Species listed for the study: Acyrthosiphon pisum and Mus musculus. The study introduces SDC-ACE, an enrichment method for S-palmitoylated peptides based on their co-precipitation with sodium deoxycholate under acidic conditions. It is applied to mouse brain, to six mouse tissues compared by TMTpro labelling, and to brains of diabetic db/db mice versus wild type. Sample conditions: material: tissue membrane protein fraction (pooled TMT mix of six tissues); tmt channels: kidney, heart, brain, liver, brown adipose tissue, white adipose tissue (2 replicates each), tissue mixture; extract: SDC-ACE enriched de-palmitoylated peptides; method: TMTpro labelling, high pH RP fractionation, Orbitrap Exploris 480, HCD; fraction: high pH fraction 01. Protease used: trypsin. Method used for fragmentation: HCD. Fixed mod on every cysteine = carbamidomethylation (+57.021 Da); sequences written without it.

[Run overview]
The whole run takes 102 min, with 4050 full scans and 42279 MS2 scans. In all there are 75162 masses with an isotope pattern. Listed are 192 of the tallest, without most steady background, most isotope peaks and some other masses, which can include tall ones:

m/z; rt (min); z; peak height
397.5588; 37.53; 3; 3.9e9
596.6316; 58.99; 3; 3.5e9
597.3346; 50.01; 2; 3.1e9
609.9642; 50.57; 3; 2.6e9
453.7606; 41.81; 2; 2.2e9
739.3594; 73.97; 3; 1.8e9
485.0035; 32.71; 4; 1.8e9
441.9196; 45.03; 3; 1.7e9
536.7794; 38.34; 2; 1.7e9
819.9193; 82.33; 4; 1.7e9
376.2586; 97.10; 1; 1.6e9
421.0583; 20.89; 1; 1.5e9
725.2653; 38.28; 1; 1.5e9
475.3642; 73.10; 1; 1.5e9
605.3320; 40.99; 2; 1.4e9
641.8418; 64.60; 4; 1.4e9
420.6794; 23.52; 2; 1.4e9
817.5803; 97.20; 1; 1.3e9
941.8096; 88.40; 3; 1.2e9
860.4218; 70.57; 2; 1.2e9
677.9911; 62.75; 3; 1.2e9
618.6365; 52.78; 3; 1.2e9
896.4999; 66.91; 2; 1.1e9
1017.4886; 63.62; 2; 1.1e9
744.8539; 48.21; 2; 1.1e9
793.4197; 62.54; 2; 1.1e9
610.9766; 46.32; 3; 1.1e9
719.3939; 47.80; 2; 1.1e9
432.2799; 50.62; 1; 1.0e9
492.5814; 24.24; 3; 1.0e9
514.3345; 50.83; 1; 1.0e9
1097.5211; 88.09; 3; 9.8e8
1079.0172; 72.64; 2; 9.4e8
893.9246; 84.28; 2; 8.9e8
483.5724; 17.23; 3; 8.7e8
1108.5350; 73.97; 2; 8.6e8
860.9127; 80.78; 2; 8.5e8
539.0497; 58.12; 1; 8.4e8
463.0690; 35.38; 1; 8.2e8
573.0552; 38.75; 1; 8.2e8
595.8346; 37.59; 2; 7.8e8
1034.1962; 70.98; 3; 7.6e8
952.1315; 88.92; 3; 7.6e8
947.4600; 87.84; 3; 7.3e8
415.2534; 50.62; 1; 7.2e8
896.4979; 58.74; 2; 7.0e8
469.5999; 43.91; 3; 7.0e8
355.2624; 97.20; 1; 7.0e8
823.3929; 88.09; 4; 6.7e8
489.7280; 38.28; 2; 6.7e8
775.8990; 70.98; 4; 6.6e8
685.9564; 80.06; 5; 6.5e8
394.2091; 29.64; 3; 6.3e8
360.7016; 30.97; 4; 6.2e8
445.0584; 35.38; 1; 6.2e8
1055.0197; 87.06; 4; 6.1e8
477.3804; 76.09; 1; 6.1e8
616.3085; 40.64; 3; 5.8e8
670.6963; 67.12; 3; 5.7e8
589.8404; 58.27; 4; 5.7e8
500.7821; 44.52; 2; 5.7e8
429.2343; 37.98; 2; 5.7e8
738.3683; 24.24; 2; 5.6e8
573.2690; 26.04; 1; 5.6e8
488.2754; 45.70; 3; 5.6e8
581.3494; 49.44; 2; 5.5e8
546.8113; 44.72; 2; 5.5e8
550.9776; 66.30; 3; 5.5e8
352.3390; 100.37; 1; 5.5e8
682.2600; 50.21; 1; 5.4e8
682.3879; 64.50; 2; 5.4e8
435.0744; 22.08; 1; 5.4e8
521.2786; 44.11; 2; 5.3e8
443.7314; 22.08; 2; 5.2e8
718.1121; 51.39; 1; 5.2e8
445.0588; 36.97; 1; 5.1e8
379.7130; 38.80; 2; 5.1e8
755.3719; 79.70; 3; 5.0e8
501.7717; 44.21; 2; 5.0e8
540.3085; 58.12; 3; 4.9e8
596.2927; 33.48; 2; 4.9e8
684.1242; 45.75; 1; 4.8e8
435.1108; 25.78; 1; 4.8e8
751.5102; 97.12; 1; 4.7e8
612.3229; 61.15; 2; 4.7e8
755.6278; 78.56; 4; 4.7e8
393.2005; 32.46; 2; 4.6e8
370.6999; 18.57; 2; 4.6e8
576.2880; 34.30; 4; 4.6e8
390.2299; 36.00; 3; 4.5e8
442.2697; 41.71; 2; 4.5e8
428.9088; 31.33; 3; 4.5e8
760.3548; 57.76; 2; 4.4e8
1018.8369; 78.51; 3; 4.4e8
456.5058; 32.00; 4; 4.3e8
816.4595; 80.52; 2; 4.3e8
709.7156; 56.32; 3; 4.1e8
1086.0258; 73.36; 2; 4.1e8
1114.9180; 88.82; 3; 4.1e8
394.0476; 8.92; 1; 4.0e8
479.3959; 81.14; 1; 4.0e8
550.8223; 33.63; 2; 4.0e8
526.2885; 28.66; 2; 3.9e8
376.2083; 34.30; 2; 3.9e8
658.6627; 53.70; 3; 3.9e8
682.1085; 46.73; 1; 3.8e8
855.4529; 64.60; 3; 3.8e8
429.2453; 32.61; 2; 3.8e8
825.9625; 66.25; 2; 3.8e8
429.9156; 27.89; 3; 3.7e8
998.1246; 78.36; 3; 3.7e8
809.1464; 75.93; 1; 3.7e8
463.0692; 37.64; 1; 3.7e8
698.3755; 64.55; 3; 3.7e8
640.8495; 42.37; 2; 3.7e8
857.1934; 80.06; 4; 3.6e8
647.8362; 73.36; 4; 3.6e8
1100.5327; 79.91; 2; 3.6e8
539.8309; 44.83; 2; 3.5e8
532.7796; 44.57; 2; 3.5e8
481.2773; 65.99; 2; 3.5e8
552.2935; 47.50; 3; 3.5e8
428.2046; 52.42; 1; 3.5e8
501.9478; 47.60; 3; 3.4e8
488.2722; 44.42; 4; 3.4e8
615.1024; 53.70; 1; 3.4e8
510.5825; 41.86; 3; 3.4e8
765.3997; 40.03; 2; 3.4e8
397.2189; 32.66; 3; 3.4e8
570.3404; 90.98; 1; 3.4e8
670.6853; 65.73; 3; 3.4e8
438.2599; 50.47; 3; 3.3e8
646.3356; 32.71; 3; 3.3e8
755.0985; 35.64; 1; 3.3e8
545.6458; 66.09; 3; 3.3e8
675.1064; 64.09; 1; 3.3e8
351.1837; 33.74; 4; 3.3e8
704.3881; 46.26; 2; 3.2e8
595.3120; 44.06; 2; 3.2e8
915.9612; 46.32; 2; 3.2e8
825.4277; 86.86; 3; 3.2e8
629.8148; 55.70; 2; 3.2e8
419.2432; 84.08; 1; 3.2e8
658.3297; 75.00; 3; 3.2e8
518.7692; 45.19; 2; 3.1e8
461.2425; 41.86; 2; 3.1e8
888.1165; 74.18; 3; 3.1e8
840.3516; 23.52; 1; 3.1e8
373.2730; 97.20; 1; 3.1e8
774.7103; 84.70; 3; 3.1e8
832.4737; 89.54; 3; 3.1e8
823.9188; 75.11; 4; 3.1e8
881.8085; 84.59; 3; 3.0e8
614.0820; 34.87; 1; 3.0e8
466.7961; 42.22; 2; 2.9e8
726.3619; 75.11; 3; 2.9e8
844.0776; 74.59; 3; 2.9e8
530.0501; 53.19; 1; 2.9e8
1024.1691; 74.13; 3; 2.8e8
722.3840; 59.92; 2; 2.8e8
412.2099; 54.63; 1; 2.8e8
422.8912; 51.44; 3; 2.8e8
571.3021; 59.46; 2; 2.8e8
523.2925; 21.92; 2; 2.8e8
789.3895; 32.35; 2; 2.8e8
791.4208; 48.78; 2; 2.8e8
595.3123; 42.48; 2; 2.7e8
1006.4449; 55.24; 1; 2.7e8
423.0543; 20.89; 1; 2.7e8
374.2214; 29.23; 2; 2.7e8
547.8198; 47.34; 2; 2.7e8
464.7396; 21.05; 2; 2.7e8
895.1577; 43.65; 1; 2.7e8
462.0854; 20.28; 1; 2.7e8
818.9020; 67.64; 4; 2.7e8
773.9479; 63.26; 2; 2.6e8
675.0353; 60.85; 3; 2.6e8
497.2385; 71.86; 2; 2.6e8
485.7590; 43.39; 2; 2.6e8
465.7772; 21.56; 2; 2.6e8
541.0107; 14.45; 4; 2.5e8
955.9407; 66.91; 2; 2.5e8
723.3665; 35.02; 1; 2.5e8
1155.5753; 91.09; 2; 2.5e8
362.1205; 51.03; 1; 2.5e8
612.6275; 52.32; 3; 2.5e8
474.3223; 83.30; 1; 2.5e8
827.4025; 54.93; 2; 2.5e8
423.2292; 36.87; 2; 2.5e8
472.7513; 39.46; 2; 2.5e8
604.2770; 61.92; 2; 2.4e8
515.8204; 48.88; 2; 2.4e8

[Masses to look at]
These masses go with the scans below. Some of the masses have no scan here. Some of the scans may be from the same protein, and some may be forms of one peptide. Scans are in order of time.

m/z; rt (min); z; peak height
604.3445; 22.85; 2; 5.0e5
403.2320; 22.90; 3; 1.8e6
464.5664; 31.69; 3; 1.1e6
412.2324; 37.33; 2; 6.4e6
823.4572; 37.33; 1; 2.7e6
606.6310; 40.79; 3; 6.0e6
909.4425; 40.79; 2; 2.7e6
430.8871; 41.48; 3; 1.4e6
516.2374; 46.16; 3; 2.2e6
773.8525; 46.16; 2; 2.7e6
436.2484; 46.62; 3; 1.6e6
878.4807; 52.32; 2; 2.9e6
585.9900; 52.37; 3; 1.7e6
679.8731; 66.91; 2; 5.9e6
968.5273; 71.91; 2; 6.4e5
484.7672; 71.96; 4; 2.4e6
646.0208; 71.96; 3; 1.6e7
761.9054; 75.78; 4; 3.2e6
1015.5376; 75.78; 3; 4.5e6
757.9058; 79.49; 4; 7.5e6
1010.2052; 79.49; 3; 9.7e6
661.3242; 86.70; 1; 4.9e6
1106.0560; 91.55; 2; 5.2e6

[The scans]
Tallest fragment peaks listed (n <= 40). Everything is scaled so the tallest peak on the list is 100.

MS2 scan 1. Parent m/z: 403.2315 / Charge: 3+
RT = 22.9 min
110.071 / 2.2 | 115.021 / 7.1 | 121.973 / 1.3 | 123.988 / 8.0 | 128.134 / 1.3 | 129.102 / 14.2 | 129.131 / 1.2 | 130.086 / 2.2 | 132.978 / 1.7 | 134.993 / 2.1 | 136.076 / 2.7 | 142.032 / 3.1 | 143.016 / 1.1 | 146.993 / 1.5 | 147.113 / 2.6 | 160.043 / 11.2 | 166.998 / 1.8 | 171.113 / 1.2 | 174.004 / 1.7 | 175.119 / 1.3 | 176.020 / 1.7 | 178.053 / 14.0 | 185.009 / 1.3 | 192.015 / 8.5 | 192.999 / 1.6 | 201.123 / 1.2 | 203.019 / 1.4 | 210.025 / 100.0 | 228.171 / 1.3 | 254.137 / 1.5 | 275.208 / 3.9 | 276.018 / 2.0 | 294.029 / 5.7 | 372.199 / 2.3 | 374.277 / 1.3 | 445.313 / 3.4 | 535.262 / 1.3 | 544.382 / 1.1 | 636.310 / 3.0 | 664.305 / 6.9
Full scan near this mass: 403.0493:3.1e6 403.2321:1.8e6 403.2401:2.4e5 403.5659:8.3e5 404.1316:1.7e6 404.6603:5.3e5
Best match: SQRYEVAVKK
Confidence: 0.90
Assignments: 129.102 -> y1-H2O, 130.086 -> y1-NH3, 136.076 -> imm. Y, 147.113 -> y1, 275.208 -> y2, 372.199 -> b3, 374.277 -> y3, 445.313 -> y4, 535.262 -> b4, 544.382 -> y5, 636.310 -> a5, 664.305 -> b5

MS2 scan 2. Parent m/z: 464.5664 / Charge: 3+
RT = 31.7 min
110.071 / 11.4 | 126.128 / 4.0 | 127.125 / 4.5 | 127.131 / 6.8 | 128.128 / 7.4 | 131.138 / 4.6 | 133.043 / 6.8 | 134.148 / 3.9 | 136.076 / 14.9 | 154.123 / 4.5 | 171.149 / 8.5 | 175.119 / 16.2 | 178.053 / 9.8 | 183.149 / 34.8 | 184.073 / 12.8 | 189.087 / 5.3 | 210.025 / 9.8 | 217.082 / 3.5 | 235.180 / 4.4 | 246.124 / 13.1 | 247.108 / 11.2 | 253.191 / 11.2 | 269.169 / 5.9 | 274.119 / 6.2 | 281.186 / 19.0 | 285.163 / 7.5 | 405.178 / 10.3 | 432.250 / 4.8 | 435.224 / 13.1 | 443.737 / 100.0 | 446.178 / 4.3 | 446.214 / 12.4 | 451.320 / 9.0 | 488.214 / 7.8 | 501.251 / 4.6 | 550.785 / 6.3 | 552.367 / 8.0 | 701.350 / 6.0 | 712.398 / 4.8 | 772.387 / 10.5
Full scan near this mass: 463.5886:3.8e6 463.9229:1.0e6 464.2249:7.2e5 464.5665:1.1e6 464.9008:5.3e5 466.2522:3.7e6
Best match: QYVDPAQRCVR
Confidence: 0.90
Assignments: 133.043 -> imm. C(cam), 136.076 -> imm. Y, 175.119 -> y1, 274.119 -> b2-H2O, 435.224 -> y7-NH3 2+, 443.737 -> y7 2+, 488.214 -> b4-H2O, 501.251 -> y8 2+, 550.785 -> y9 2+, 701.350 -> y5-NH3, 772.387 -> y6-NH3

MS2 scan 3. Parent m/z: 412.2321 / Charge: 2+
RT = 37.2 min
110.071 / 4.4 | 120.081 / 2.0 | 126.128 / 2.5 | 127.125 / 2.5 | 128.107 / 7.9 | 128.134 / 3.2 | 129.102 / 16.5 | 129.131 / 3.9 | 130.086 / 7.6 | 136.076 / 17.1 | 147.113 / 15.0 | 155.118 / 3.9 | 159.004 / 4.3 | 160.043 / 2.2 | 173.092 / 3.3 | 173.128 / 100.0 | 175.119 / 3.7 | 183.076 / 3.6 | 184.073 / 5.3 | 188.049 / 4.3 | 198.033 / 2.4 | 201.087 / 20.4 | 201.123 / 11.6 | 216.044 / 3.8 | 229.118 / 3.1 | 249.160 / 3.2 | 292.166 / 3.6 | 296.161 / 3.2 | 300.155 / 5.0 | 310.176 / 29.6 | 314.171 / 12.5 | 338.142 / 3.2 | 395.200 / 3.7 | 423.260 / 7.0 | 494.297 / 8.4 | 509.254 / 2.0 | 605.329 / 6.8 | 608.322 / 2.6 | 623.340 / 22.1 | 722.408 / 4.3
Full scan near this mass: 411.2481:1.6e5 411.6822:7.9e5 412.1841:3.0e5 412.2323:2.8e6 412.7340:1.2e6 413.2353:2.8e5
Best match: TVEALYK
Confidence: 0.99
Assignments: 129.102 -> y1-H2O, 130.086 -> y1-NH3, 136.076 -> imm. Y, 147.113 -> y1, 173.092 -> int EA-CO, 173.128 -> a2, 183.076 -> int EA-H2O, 201.087 -> int EA, 201.123 -> b2, 229.118 -> int VE, 292.166 -> y2-H2O, 296.161 -> int EAL-H2O, 300.155 -> int VEA, 310.176 -> y2, 314.171 -> int EAL, 423.260 -> y3, 494.297 -> y4, 605.329 -> y5-H2O, 623.340 -> y5, 722.408 -> y6

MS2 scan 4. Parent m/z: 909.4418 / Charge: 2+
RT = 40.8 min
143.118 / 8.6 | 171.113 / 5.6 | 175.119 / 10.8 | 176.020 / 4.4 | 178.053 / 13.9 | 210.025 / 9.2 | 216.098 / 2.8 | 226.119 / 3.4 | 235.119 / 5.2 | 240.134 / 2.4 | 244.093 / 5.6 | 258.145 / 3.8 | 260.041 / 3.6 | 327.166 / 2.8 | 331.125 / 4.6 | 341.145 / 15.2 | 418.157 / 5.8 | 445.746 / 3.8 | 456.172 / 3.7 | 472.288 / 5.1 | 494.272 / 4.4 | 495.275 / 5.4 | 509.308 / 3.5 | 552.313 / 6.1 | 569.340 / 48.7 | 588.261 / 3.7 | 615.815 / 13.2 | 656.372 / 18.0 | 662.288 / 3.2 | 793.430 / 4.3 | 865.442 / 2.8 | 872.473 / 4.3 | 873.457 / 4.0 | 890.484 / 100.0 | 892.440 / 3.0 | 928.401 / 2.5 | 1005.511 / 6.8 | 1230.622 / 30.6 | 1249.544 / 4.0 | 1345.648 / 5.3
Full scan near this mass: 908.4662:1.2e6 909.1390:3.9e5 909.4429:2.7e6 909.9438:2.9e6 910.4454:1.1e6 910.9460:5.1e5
Best match: GLSSQDPQDPHSPPSLR
Confidence: 0.99
Assignments: 143.118 -> a2, 171.113 -> b2, 175.119 -> y1, 216.098 -> int SQ, 226.119 -> int PQ, 235.119 -> int PH, 240.134 -> b3-H2O, 244.093 -> int QD, 258.145 -> b3, 327.166 -> b4-H2O, 331.125 -> int SQD, 341.145 -> int QDP, 418.157 -> int SSQD, 445.746 -> y8 2+, 456.172 -> int DPQD, 472.288 -> y4, 552.313 -> y5-NH3, 569.340 -> y5, 588.261 -> b6, 615.815 -> y11 2+, 656.372 -> y6, 662.288 -> int PQDPHS, 793.430 -> y7, 872.473 -> y8-H2O, 873.457 -> y8-NH3, 890.484 -> y8, 928.401 -> b9, 1005.511 -> y9, 1230.622 -> y11, 1249.544 -> b12, 1345.648 -> y12

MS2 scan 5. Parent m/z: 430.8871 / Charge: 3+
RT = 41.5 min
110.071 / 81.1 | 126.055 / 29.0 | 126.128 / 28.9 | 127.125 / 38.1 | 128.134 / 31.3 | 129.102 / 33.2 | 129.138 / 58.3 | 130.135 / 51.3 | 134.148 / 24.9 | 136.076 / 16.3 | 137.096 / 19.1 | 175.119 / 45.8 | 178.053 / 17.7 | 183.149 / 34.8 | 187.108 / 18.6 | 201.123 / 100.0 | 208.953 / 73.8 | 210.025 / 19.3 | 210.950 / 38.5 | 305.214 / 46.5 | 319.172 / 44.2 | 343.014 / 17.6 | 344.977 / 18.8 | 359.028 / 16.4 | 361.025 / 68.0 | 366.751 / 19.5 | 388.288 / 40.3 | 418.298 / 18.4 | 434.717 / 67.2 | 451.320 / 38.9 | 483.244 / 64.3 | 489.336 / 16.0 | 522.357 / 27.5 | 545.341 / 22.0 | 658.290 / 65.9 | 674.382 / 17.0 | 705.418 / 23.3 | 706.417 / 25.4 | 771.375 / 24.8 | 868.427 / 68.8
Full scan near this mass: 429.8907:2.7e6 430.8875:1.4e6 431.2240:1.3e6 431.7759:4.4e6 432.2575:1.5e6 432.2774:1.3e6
Best match: DLPPPISHDGSR
Confidence: 0.99
Assignments: 110.071 -> imm. H, 175.119 -> y1, 201.123 -> a2, 319.172 -> y3, 434.717 -> y8 2+, 483.244 -> y9 2+, 658.290 -> y6, 771.375 -> y7, 868.427 -> y8

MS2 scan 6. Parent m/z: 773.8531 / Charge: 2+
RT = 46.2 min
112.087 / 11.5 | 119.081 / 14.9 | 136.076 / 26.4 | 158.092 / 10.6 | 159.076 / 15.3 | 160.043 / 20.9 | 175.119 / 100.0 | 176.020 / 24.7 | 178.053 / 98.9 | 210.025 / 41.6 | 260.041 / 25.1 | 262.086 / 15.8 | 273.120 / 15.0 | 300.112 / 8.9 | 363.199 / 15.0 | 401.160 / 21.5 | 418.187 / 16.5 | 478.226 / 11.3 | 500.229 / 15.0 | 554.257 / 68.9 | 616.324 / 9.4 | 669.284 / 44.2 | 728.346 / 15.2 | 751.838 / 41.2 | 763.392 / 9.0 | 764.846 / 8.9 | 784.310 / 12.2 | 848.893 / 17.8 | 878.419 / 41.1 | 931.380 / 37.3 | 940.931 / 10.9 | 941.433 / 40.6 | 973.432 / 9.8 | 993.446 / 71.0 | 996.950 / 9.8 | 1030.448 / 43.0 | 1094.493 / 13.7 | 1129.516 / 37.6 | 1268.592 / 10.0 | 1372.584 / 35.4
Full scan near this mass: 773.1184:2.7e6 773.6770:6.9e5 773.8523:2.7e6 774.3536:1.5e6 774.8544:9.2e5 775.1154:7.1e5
Best match: TCRVVFDDTYDR
Confidence: 0.99
Assignments: 112.087 -> imm. R-NH3, 136.076 -> imm. Y, 158.092 -> y1-NH3, 175.119 -> y1, 262.086 -> b2, 273.120 -> y2-NH3, 401.160 -> b3-NH3, 418.187 -> b3, 500.229 -> b4-NH3, 554.257 -> y4, 616.324 -> b5, 669.284 -> y5, 763.392 -> b6, 764.846 -> prec-H2O 2+, 784.310 -> y6, 878.419 -> b7, 931.380 -> y7, 993.446 -> b8, 1030.448 -> y8, 1094.493 -> b9, 1129.516 -> y9, 1268.592 -> y10-NH3, 1372.584 -> b11

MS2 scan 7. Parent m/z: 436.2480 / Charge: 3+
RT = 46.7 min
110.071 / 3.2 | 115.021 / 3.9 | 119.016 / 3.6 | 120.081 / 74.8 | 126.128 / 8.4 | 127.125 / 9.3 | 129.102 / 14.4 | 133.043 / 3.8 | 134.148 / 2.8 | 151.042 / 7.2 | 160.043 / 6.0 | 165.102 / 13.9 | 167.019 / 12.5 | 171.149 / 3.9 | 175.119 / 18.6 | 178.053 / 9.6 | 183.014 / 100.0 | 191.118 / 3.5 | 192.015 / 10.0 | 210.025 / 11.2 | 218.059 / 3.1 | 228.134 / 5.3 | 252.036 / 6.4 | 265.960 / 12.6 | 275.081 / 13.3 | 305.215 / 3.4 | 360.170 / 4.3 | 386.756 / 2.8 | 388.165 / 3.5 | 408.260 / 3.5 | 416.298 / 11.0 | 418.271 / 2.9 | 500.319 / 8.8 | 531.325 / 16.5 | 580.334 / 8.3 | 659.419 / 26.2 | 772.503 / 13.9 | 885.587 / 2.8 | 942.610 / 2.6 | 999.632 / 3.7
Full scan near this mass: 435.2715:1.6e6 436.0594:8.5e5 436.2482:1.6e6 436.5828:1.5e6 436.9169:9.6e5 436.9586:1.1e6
Best match: FCGGLIKDIKR
Confidence: 0.99
Assignments: 120.081 -> imm. F, 133.043 -> imm. C(cam), 175.119 -> y1, 228.134 -> int GGL, 275.081 -> int CGG, 386.756 -> y6 2+, 388.165 -> int CGGL, 416.298 -> y3, 500.319 -> y9 2+, 531.325 -> y4, 580.334 -> y10 2+, 659.419 -> y5, 772.503 -> y6, 885.587 -> y7, 942.610 -> y8, 999.632 -> y9

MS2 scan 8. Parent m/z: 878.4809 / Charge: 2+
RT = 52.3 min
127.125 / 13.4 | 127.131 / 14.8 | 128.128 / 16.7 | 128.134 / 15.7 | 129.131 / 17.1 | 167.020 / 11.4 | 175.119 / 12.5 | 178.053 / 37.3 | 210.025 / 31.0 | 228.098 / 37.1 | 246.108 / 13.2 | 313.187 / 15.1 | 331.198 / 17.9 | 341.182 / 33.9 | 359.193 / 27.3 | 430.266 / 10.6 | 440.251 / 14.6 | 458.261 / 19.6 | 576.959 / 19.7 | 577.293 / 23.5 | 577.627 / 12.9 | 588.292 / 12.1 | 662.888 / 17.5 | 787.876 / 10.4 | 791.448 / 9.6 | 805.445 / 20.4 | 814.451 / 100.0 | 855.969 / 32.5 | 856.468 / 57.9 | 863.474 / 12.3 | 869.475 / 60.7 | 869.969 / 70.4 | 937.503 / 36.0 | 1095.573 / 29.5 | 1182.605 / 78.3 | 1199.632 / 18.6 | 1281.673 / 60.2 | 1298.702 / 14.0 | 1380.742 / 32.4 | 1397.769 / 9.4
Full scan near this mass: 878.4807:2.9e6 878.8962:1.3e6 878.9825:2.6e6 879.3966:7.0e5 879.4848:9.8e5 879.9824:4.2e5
Best match: ASSIVVSGTPIRRPMGQ
Confidence: 0.90
Assignments: 228.098 -> b3-H2O, 246.108 -> b3, 331.198 -> a4, 341.182 -> b4-H2O, 359.193 -> b4, 430.266 -> a5, 440.251 -> b5-H2O, 458.261 -> b5, 588.292 -> y5, 662.888 -> b13 2+, 805.445 -> b16 2+, 869.475 -> prec-H2O 2+, 869.969 -> prec-NH3 2+, 937.503 -> y8-NH3, 1095.573 -> y10-NH3, 1182.605 -> y11-NH3, 1199.632 -> y11, 1281.673 -> y12-NH3, 1298.702 -> y12, 1380.742 -> y13-NH3, 1397.769 -> y13

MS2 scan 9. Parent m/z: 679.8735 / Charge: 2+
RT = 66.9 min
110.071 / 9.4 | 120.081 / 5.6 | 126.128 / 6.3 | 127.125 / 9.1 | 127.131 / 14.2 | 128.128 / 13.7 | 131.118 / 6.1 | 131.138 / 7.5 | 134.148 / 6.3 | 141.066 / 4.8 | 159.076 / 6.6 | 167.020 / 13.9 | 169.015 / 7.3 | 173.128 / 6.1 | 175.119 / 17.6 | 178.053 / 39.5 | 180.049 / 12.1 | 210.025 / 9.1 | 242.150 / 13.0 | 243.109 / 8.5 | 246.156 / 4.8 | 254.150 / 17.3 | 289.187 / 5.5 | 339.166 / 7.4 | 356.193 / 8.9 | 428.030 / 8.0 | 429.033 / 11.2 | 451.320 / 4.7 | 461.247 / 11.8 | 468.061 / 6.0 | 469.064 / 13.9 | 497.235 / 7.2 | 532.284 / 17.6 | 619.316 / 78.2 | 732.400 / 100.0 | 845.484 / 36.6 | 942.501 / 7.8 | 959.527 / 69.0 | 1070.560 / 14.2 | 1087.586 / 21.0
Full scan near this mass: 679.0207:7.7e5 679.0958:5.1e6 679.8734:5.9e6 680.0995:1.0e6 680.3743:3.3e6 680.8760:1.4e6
Best match: ASLQNLLSASQAR
Confidence: 0.99
Assignments: 141.066 -> b2-H2O, 159.076 -> b2, 175.119 -> y1, 242.150 -> int LQ, 243.109 -> int QN, 246.156 -> y2, 254.150 -> b3-H2O, 356.193 -> int LQN, 461.247 -> y4, 497.235 -> b5-NH3, 532.284 -> y5, 619.316 -> y6, 732.400 -> y7, 845.484 -> y8, 942.501 -> y9-NH3, 959.527 -> y9, 1070.560 -> y10-NH3, 1087.586 -> y10

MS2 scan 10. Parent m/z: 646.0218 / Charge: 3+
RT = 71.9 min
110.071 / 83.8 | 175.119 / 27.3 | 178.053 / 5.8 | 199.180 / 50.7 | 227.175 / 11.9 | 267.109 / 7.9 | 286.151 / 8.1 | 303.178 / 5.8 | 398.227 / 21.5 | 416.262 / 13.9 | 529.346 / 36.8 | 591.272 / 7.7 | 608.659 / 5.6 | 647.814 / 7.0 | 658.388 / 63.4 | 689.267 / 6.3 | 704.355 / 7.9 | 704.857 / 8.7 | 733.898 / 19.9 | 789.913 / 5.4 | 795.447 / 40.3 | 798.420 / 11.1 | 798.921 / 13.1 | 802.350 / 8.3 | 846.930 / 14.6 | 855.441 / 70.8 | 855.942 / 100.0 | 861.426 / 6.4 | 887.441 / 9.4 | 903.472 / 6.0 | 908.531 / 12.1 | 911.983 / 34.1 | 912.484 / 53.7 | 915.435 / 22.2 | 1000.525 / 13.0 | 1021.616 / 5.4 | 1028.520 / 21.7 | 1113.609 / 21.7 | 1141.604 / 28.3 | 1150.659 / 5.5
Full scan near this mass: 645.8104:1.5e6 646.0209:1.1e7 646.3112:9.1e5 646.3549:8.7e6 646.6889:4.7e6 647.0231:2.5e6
Best match: LLNECRELLHEIIQR
Confidence: 0.99
Assignments: 110.071 -> imm. H, 175.119 -> y1, 199.180 -> a2, 227.175 -> b2, 267.109 -> int HE, 286.151 -> y2-NH3, 303.178 -> y2, 398.227 -> y6 2+, 416.262 -> y3, 529.346 -> y4, 658.388 -> y5, 704.355 -> b11 2+, 704.857 -> b11 2+ isotope, 733.898 -> y11 2+, 789.913 -> y12-NH3 2+, 795.447 -> y6, 798.420 -> y12 2+, 798.921 -> y12 2+ isotope, 846.930 -> y13-NH3 2+, 855.441 -> y13 2+, 855.942 -> y13 2+ isotope, 887.441 -> a7, 903.472 -> y14-NH3 2+, 908.531 -> y7, 911.983 -> y14 2+, 912.484 -> y14 2+ isotope, 915.435 -> b7, 1000.525 -> a8, 1021.616 -> y8, 1028.520 -> b8, 1113.609 -> a9, 1141.604 -> b9, 1150.659 -> y9

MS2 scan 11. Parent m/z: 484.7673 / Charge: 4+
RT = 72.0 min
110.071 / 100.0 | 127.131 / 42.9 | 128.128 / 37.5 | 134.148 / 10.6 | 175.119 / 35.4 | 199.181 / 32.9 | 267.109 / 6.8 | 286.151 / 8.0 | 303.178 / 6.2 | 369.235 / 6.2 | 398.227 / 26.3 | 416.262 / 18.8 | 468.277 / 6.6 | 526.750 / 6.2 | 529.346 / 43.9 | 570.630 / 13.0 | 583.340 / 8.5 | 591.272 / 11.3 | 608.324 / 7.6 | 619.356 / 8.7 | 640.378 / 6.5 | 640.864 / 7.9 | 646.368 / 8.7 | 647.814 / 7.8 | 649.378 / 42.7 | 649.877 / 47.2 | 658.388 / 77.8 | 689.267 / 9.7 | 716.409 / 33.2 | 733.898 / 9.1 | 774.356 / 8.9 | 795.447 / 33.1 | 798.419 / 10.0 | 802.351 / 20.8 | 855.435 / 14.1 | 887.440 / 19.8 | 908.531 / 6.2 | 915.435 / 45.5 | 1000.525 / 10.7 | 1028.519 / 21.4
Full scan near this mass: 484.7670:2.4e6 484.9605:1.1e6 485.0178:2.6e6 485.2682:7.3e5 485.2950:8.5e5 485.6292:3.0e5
The same neutral mass as scan 10, at another charge and at about the same time. Shared peaks include scan 10's y4, y5, y6, y6 2+, y7, y11 2+, y12 2+ and y13 2+.
Best match: LLNECRELLHEIIQR
Confidence: 0.99
Assignments: 110.071 -> imm. H, 175.119 -> y1, 199.181 -> a2, 267.109 -> int HE, 286.151 -> y2-NH3, 303.178 -> y2, 398.227 -> y6 2+, 416.262 -> y3, 529.346 -> y4, 570.630 -> y13 3+, 608.324 -> y14 3+, 640.378 -> y5-H2O, 658.388 -> y5, 733.898 -> y11 2+, 795.447 -> y6, 798.419 -> y12 2+, 855.435 -> y13 2+, 887.440 -> a7, 908.531 -> y7, 915.435 -> b7, 1000.525 -> a8, 1028.519 -> b8

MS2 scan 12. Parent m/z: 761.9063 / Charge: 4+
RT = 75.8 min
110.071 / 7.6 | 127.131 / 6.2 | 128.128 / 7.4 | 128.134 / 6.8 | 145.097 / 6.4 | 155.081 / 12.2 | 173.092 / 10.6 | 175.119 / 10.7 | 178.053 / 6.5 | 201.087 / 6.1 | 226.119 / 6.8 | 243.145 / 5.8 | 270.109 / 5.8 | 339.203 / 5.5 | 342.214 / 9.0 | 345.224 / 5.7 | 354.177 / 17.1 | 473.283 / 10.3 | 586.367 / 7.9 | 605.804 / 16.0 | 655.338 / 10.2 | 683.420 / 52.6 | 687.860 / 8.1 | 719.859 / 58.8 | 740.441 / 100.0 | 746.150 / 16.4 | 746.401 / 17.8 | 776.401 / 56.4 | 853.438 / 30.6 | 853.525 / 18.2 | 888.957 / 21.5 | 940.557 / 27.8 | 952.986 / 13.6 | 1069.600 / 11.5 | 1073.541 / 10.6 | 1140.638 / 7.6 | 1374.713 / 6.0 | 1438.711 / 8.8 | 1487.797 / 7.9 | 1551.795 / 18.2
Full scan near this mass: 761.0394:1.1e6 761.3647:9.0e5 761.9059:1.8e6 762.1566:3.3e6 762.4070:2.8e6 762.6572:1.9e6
Best match: TALAM(+15.99)GADRGIHVEIPGAQAESLGPLQVAR
Confidence: 0.99
Assignments: 110.071 -> imm. H, 145.097 -> a2, 155.081 -> b2-H2O, 173.092 -> b2, 175.119 -> y1, 201.087 -> int AE, 226.119 -> int PGA, 339.203 -> b4-H2O, 342.214 -> y6 2+, 345.224 -> y3, 354.177 -> int PGAQ, 473.283 -> y4, 586.367 -> y5, 605.804 -> b12 2+, 655.338 -> b13 2+, 683.420 -> y6, 719.859 -> b14 2+, 740.441 -> y7, 776.401 -> b15 2+, 853.438 -> b17 2+, 853.525 -> y8, 888.957 -> b18 2+, 940.557 -> y9, 952.986 -> b19 2+, 1069.600 -> y10, 1073.541 -> b11, 1140.638 -> y11, 1374.713 -> b14-CH4SO, 1438.711 -> b14, 1487.797 -> b15-CH4SO, 1551.795 -> b15

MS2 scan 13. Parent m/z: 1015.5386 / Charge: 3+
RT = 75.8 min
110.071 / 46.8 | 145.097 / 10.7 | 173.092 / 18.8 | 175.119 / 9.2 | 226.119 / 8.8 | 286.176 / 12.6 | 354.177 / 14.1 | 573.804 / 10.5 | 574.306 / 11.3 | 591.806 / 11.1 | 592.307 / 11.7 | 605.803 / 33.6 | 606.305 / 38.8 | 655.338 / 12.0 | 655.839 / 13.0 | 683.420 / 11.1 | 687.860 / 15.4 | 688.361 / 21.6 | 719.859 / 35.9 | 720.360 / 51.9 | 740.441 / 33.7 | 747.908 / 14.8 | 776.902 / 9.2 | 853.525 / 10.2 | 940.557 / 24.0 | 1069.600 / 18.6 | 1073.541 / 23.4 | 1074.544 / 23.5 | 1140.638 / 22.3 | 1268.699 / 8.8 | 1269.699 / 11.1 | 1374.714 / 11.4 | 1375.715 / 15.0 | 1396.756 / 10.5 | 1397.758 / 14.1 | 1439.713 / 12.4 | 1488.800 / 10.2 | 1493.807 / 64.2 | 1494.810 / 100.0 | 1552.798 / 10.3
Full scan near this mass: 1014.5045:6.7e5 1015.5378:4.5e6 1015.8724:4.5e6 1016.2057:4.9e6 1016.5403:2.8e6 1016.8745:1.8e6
Same neutral mass as scan 12, at another charge and at about the same time. The peaks in common include that scan's b14 2+, y1, y6, y7, y8, y9, y10 and y11.
Best match: TALAM(+15.99)GADRGIHVEIPGAQAESLGPLQVAR
Confidence: 0.99
Assignments: 110.071 -> imm. H, 145.097 -> a2, 173.092 -> b2, 175.119 -> y1, 226.119 -> int PGA, 286.176 -> b3, 354.177 -> int PGAQ, 605.803 -> b12 2+, 606.305 -> b12 2+ isotope, 655.338 -> b13 2+, 655.839 -> b13 2+ isotope, 683.420 -> y6, 719.859 -> b14 2+, 720.360 -> b14 2+ isotope, 740.441 -> y7, 853.525 -> y8, 940.557 -> y9, 1069.600 -> y10, 1073.541 -> b11, 1074.544 -> b11 isotope, 1140.638 -> y11, 1268.699 -> y12, 1269.699 -> y12 isotope, 1374.714 -> b14-CH4SO, 1375.715 -> b14-CH4SO isotope, 1396.756 -> y14, 1397.758 -> y14 isotope, 1493.807 -> y15, 1494.810 -> y15 isotope

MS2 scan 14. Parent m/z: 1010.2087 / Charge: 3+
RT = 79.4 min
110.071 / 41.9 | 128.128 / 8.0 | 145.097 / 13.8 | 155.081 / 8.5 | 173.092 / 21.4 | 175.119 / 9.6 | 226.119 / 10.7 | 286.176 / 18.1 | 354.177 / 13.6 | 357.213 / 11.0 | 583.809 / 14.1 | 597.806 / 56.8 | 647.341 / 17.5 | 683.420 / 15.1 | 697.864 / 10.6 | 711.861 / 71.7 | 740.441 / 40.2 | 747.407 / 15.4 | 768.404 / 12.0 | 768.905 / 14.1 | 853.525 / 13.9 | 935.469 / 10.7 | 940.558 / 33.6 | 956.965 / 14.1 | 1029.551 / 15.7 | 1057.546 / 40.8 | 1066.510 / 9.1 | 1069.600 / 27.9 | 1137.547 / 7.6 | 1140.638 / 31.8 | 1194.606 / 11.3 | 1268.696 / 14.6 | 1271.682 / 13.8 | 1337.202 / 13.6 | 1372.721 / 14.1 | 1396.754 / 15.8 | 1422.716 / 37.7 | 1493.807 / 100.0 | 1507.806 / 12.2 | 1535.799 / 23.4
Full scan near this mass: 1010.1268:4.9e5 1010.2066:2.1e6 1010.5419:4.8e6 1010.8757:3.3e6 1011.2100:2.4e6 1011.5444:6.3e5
Against scan 13, this peptide measures about 15.99 Da lighter. Shared peaks include that scan's y7, y8, y9, y10, y11, y12, y14 and y15. Moved by the same mass, divided by the ion's charge: that scan's b11 to 1057.546, b12 2+ to 597.806, b13 2+ to 647.341, b14 2+ to 711.861.
Best match: TALAMGADRGIHVEIPGAQAESLGPLQVAR
Confidence: 0.99
Assignments: 110.071 -> imm. H, 145.097 -> a2, 155.081 -> b2-H2O, 173.092 -> b2, 175.119 -> y1, 226.119 -> int PGA, 286.176 -> b3, 354.177 -> int PGAQ, 357.213 -> b4, 597.806 -> b12 2+, 647.341 -> b13 2+, 683.420 -> y6, 711.861 -> b14 2+, 740.441 -> y7, 747.407 -> y15 2+, 768.404 -> b15 2+, 768.905 -> b15 2+ isotope, 853.525 -> y8, 940.558 -> y9, 1029.551 -> a11, 1057.546 -> b11, 1069.600 -> y10, 1140.638 -> y11, 1194.606 -> b12, 1268.696 -> y12, 1396.754 -> y14, 1422.716 -> b14, 1493.807 -> y15, 1507.806 -> a15, 1535.799 -> b15

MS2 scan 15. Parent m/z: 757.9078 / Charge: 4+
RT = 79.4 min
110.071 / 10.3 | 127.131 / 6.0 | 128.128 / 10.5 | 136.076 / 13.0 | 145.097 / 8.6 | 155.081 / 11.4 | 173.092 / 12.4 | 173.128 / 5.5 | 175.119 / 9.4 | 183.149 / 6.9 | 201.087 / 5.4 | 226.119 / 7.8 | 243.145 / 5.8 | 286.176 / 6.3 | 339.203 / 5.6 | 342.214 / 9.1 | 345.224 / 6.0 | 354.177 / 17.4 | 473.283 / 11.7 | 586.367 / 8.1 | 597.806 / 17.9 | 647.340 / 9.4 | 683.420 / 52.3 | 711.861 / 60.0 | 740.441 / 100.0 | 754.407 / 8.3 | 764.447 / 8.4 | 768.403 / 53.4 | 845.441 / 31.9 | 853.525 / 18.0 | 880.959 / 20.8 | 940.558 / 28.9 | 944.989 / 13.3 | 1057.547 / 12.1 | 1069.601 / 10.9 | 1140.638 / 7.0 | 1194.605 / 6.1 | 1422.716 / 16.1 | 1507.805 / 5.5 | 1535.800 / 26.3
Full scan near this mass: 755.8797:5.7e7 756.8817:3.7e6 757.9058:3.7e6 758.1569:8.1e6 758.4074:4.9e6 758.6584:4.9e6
The same neutral mass as scan 14, in a different charge state and at about the same time. Shared peaks include that scan's b15 2+, y1, y6, y7, y8, y9, y10 and y11.
Best match: TALAMGADRGIHVEIPGAQAESLGPLQVAR
Confidence: 0.99
Assignments: 110.071 -> imm. H, 145.097 -> a2, 155.081 -> b2-H2O, 173.092 -> b2, 175.119 -> y1, 201.087 -> int AE, 226.119 -> int PGA, 286.176 -> b3, 339.203 -> b4-H2O, 342.214 -> y6 2+, 345.224 -> y3, 354.177 -> int PGAQ, 473.283 -> y4, 586.367 -> y5, 597.806 -> b12 2+, 647.340 -> b13 2+, 683.420 -> y6, 711.861 -> b14 2+, 740.441 -> y7, 768.403 -> b15 2+, 845.441 -> b17 2+, 853.525 -> y8, 880.959 -> b18 2+, 940.558 -> y9, 944.989 -> b19 2+, 1057.547 -> b11, 1069.601 -> y10, 1140.638 -> y11, 1194.605 -> b12, 1422.716 -> b14, 1507.805 -> a15, 1535.800 -> b15

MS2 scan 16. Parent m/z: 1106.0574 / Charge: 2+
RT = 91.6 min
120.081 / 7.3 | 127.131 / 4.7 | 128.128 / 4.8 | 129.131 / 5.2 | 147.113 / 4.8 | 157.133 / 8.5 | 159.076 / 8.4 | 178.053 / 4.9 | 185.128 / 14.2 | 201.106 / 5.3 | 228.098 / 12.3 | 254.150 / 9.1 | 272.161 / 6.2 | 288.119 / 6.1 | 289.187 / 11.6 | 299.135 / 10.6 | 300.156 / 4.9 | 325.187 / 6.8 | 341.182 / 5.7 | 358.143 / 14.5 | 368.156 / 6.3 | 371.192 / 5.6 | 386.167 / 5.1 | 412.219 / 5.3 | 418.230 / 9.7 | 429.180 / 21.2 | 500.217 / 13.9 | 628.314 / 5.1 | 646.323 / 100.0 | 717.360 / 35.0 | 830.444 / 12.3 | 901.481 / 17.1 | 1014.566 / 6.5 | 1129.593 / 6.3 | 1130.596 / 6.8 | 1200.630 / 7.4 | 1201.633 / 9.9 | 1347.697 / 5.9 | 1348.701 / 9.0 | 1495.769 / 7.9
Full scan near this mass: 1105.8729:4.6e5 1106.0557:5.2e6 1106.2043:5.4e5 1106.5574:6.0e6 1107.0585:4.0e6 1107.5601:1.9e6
Best match: LASSASAEFFADIALAPMEAAK
Confidence: 0.99
Assignments: 120.081 -> imm. F, 147.113 -> y1, 157.133 -> a2, 159.076 -> int AS, 185.128 -> b2, 254.150 -> b3-H2O, 272.161 -> b3, 288.119 -> int SAE, 289.187 -> y3, 300.156 -> int ADI, 341.182 -> b4-H2O, 358.143 -> int PME, 371.192 -> int ADIA, 412.219 -> b5-H2O, 418.230 -> y4, 429.180 -> int APME, 500.217 -> int PMEAA, 628.314 -> y6-H2O, 646.323 -> y6, 717.360 -> y7, 830.444 -> y8, 901.481 -> y9, 1014.566 -> y10, 1129.593 -> y11, 1130.596 -> y11 isotope, 1200.630 -> y12, 1201.633 -> y12 isotope, 1347.697 -> y13, 1348.701 -> y13 isotope

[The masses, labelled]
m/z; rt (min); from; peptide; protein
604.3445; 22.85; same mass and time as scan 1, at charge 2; SQRYEVAVKK; Acox1
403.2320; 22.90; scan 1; SQRYEVAVKK; Acox1
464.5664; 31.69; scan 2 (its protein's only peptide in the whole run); QYVDPAQRCVR; Mettl26 (rests on one peptide)
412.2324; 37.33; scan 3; TVEALYK; Slc25a3
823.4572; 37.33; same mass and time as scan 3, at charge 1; TVEALYK; Slc25a3
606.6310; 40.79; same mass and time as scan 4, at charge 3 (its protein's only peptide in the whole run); GLSSQDPQDPHSPPSLR; Kel (rests on one peptide)
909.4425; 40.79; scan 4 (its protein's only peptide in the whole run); GLSSQDPQDPHSPPSLR; Kel (rests on one peptide)
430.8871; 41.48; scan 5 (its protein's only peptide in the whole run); DLPPPISHDGSR; Syt17 (rests on one peptide)
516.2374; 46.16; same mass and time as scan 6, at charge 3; TCRVVFDDTYDR; Ca3
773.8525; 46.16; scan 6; TCRVVFDDTYDR; Ca3
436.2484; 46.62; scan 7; FCGGLIKDIKR; Slc4a4
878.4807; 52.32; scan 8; ASSIVVSGTPIRRPMGQ; Fah
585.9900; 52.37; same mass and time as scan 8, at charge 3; ASSIVVSGTPIRRPMGQ; Fah
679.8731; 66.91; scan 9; ASLQNLLSASQAR; Fah
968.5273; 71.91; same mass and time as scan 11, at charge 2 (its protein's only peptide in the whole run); LLNECRELLHEIIQR; Tnfaip8 (rests on one peptide)
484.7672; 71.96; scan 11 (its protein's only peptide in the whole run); LLNECRELLHEIIQR; Tnfaip8 (rests on one peptide)
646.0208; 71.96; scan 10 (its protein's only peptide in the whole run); LLNECRELLHEIIQR; Tnfaip8 (rests on one peptide)
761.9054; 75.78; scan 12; TALAM(+15.99)GADRGIHVEIPGAQAESLGPLQVAR; Etfb
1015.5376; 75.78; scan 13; TALAM(+15.99)GADRGIHVEIPGAQAESLGPLQVAR; Etfb
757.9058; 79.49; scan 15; TALAMGADRGIHVEIPGAQAESLGPLQVAR; Etfb
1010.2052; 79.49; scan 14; TALAMGADRGIHVEIPGAQAESLGPLQVAR; Etfb
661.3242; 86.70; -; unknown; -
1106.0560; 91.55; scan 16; LASSASAEFFADIALAPMEAAK; Slc25a3

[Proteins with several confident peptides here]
- Scans 3 and 16: 2 peptides of Solute carrier family 25 member 3 (Slc25a3, Q8VEM8). These scans cover residues 161-182 and 236-242 of its 357 residues.
- Scans 8 and 9: 2 peptides of Fumarylacetoacetase (Fah, P35505). These scans cover residues 83-95 and 163-179 of its 419 residues.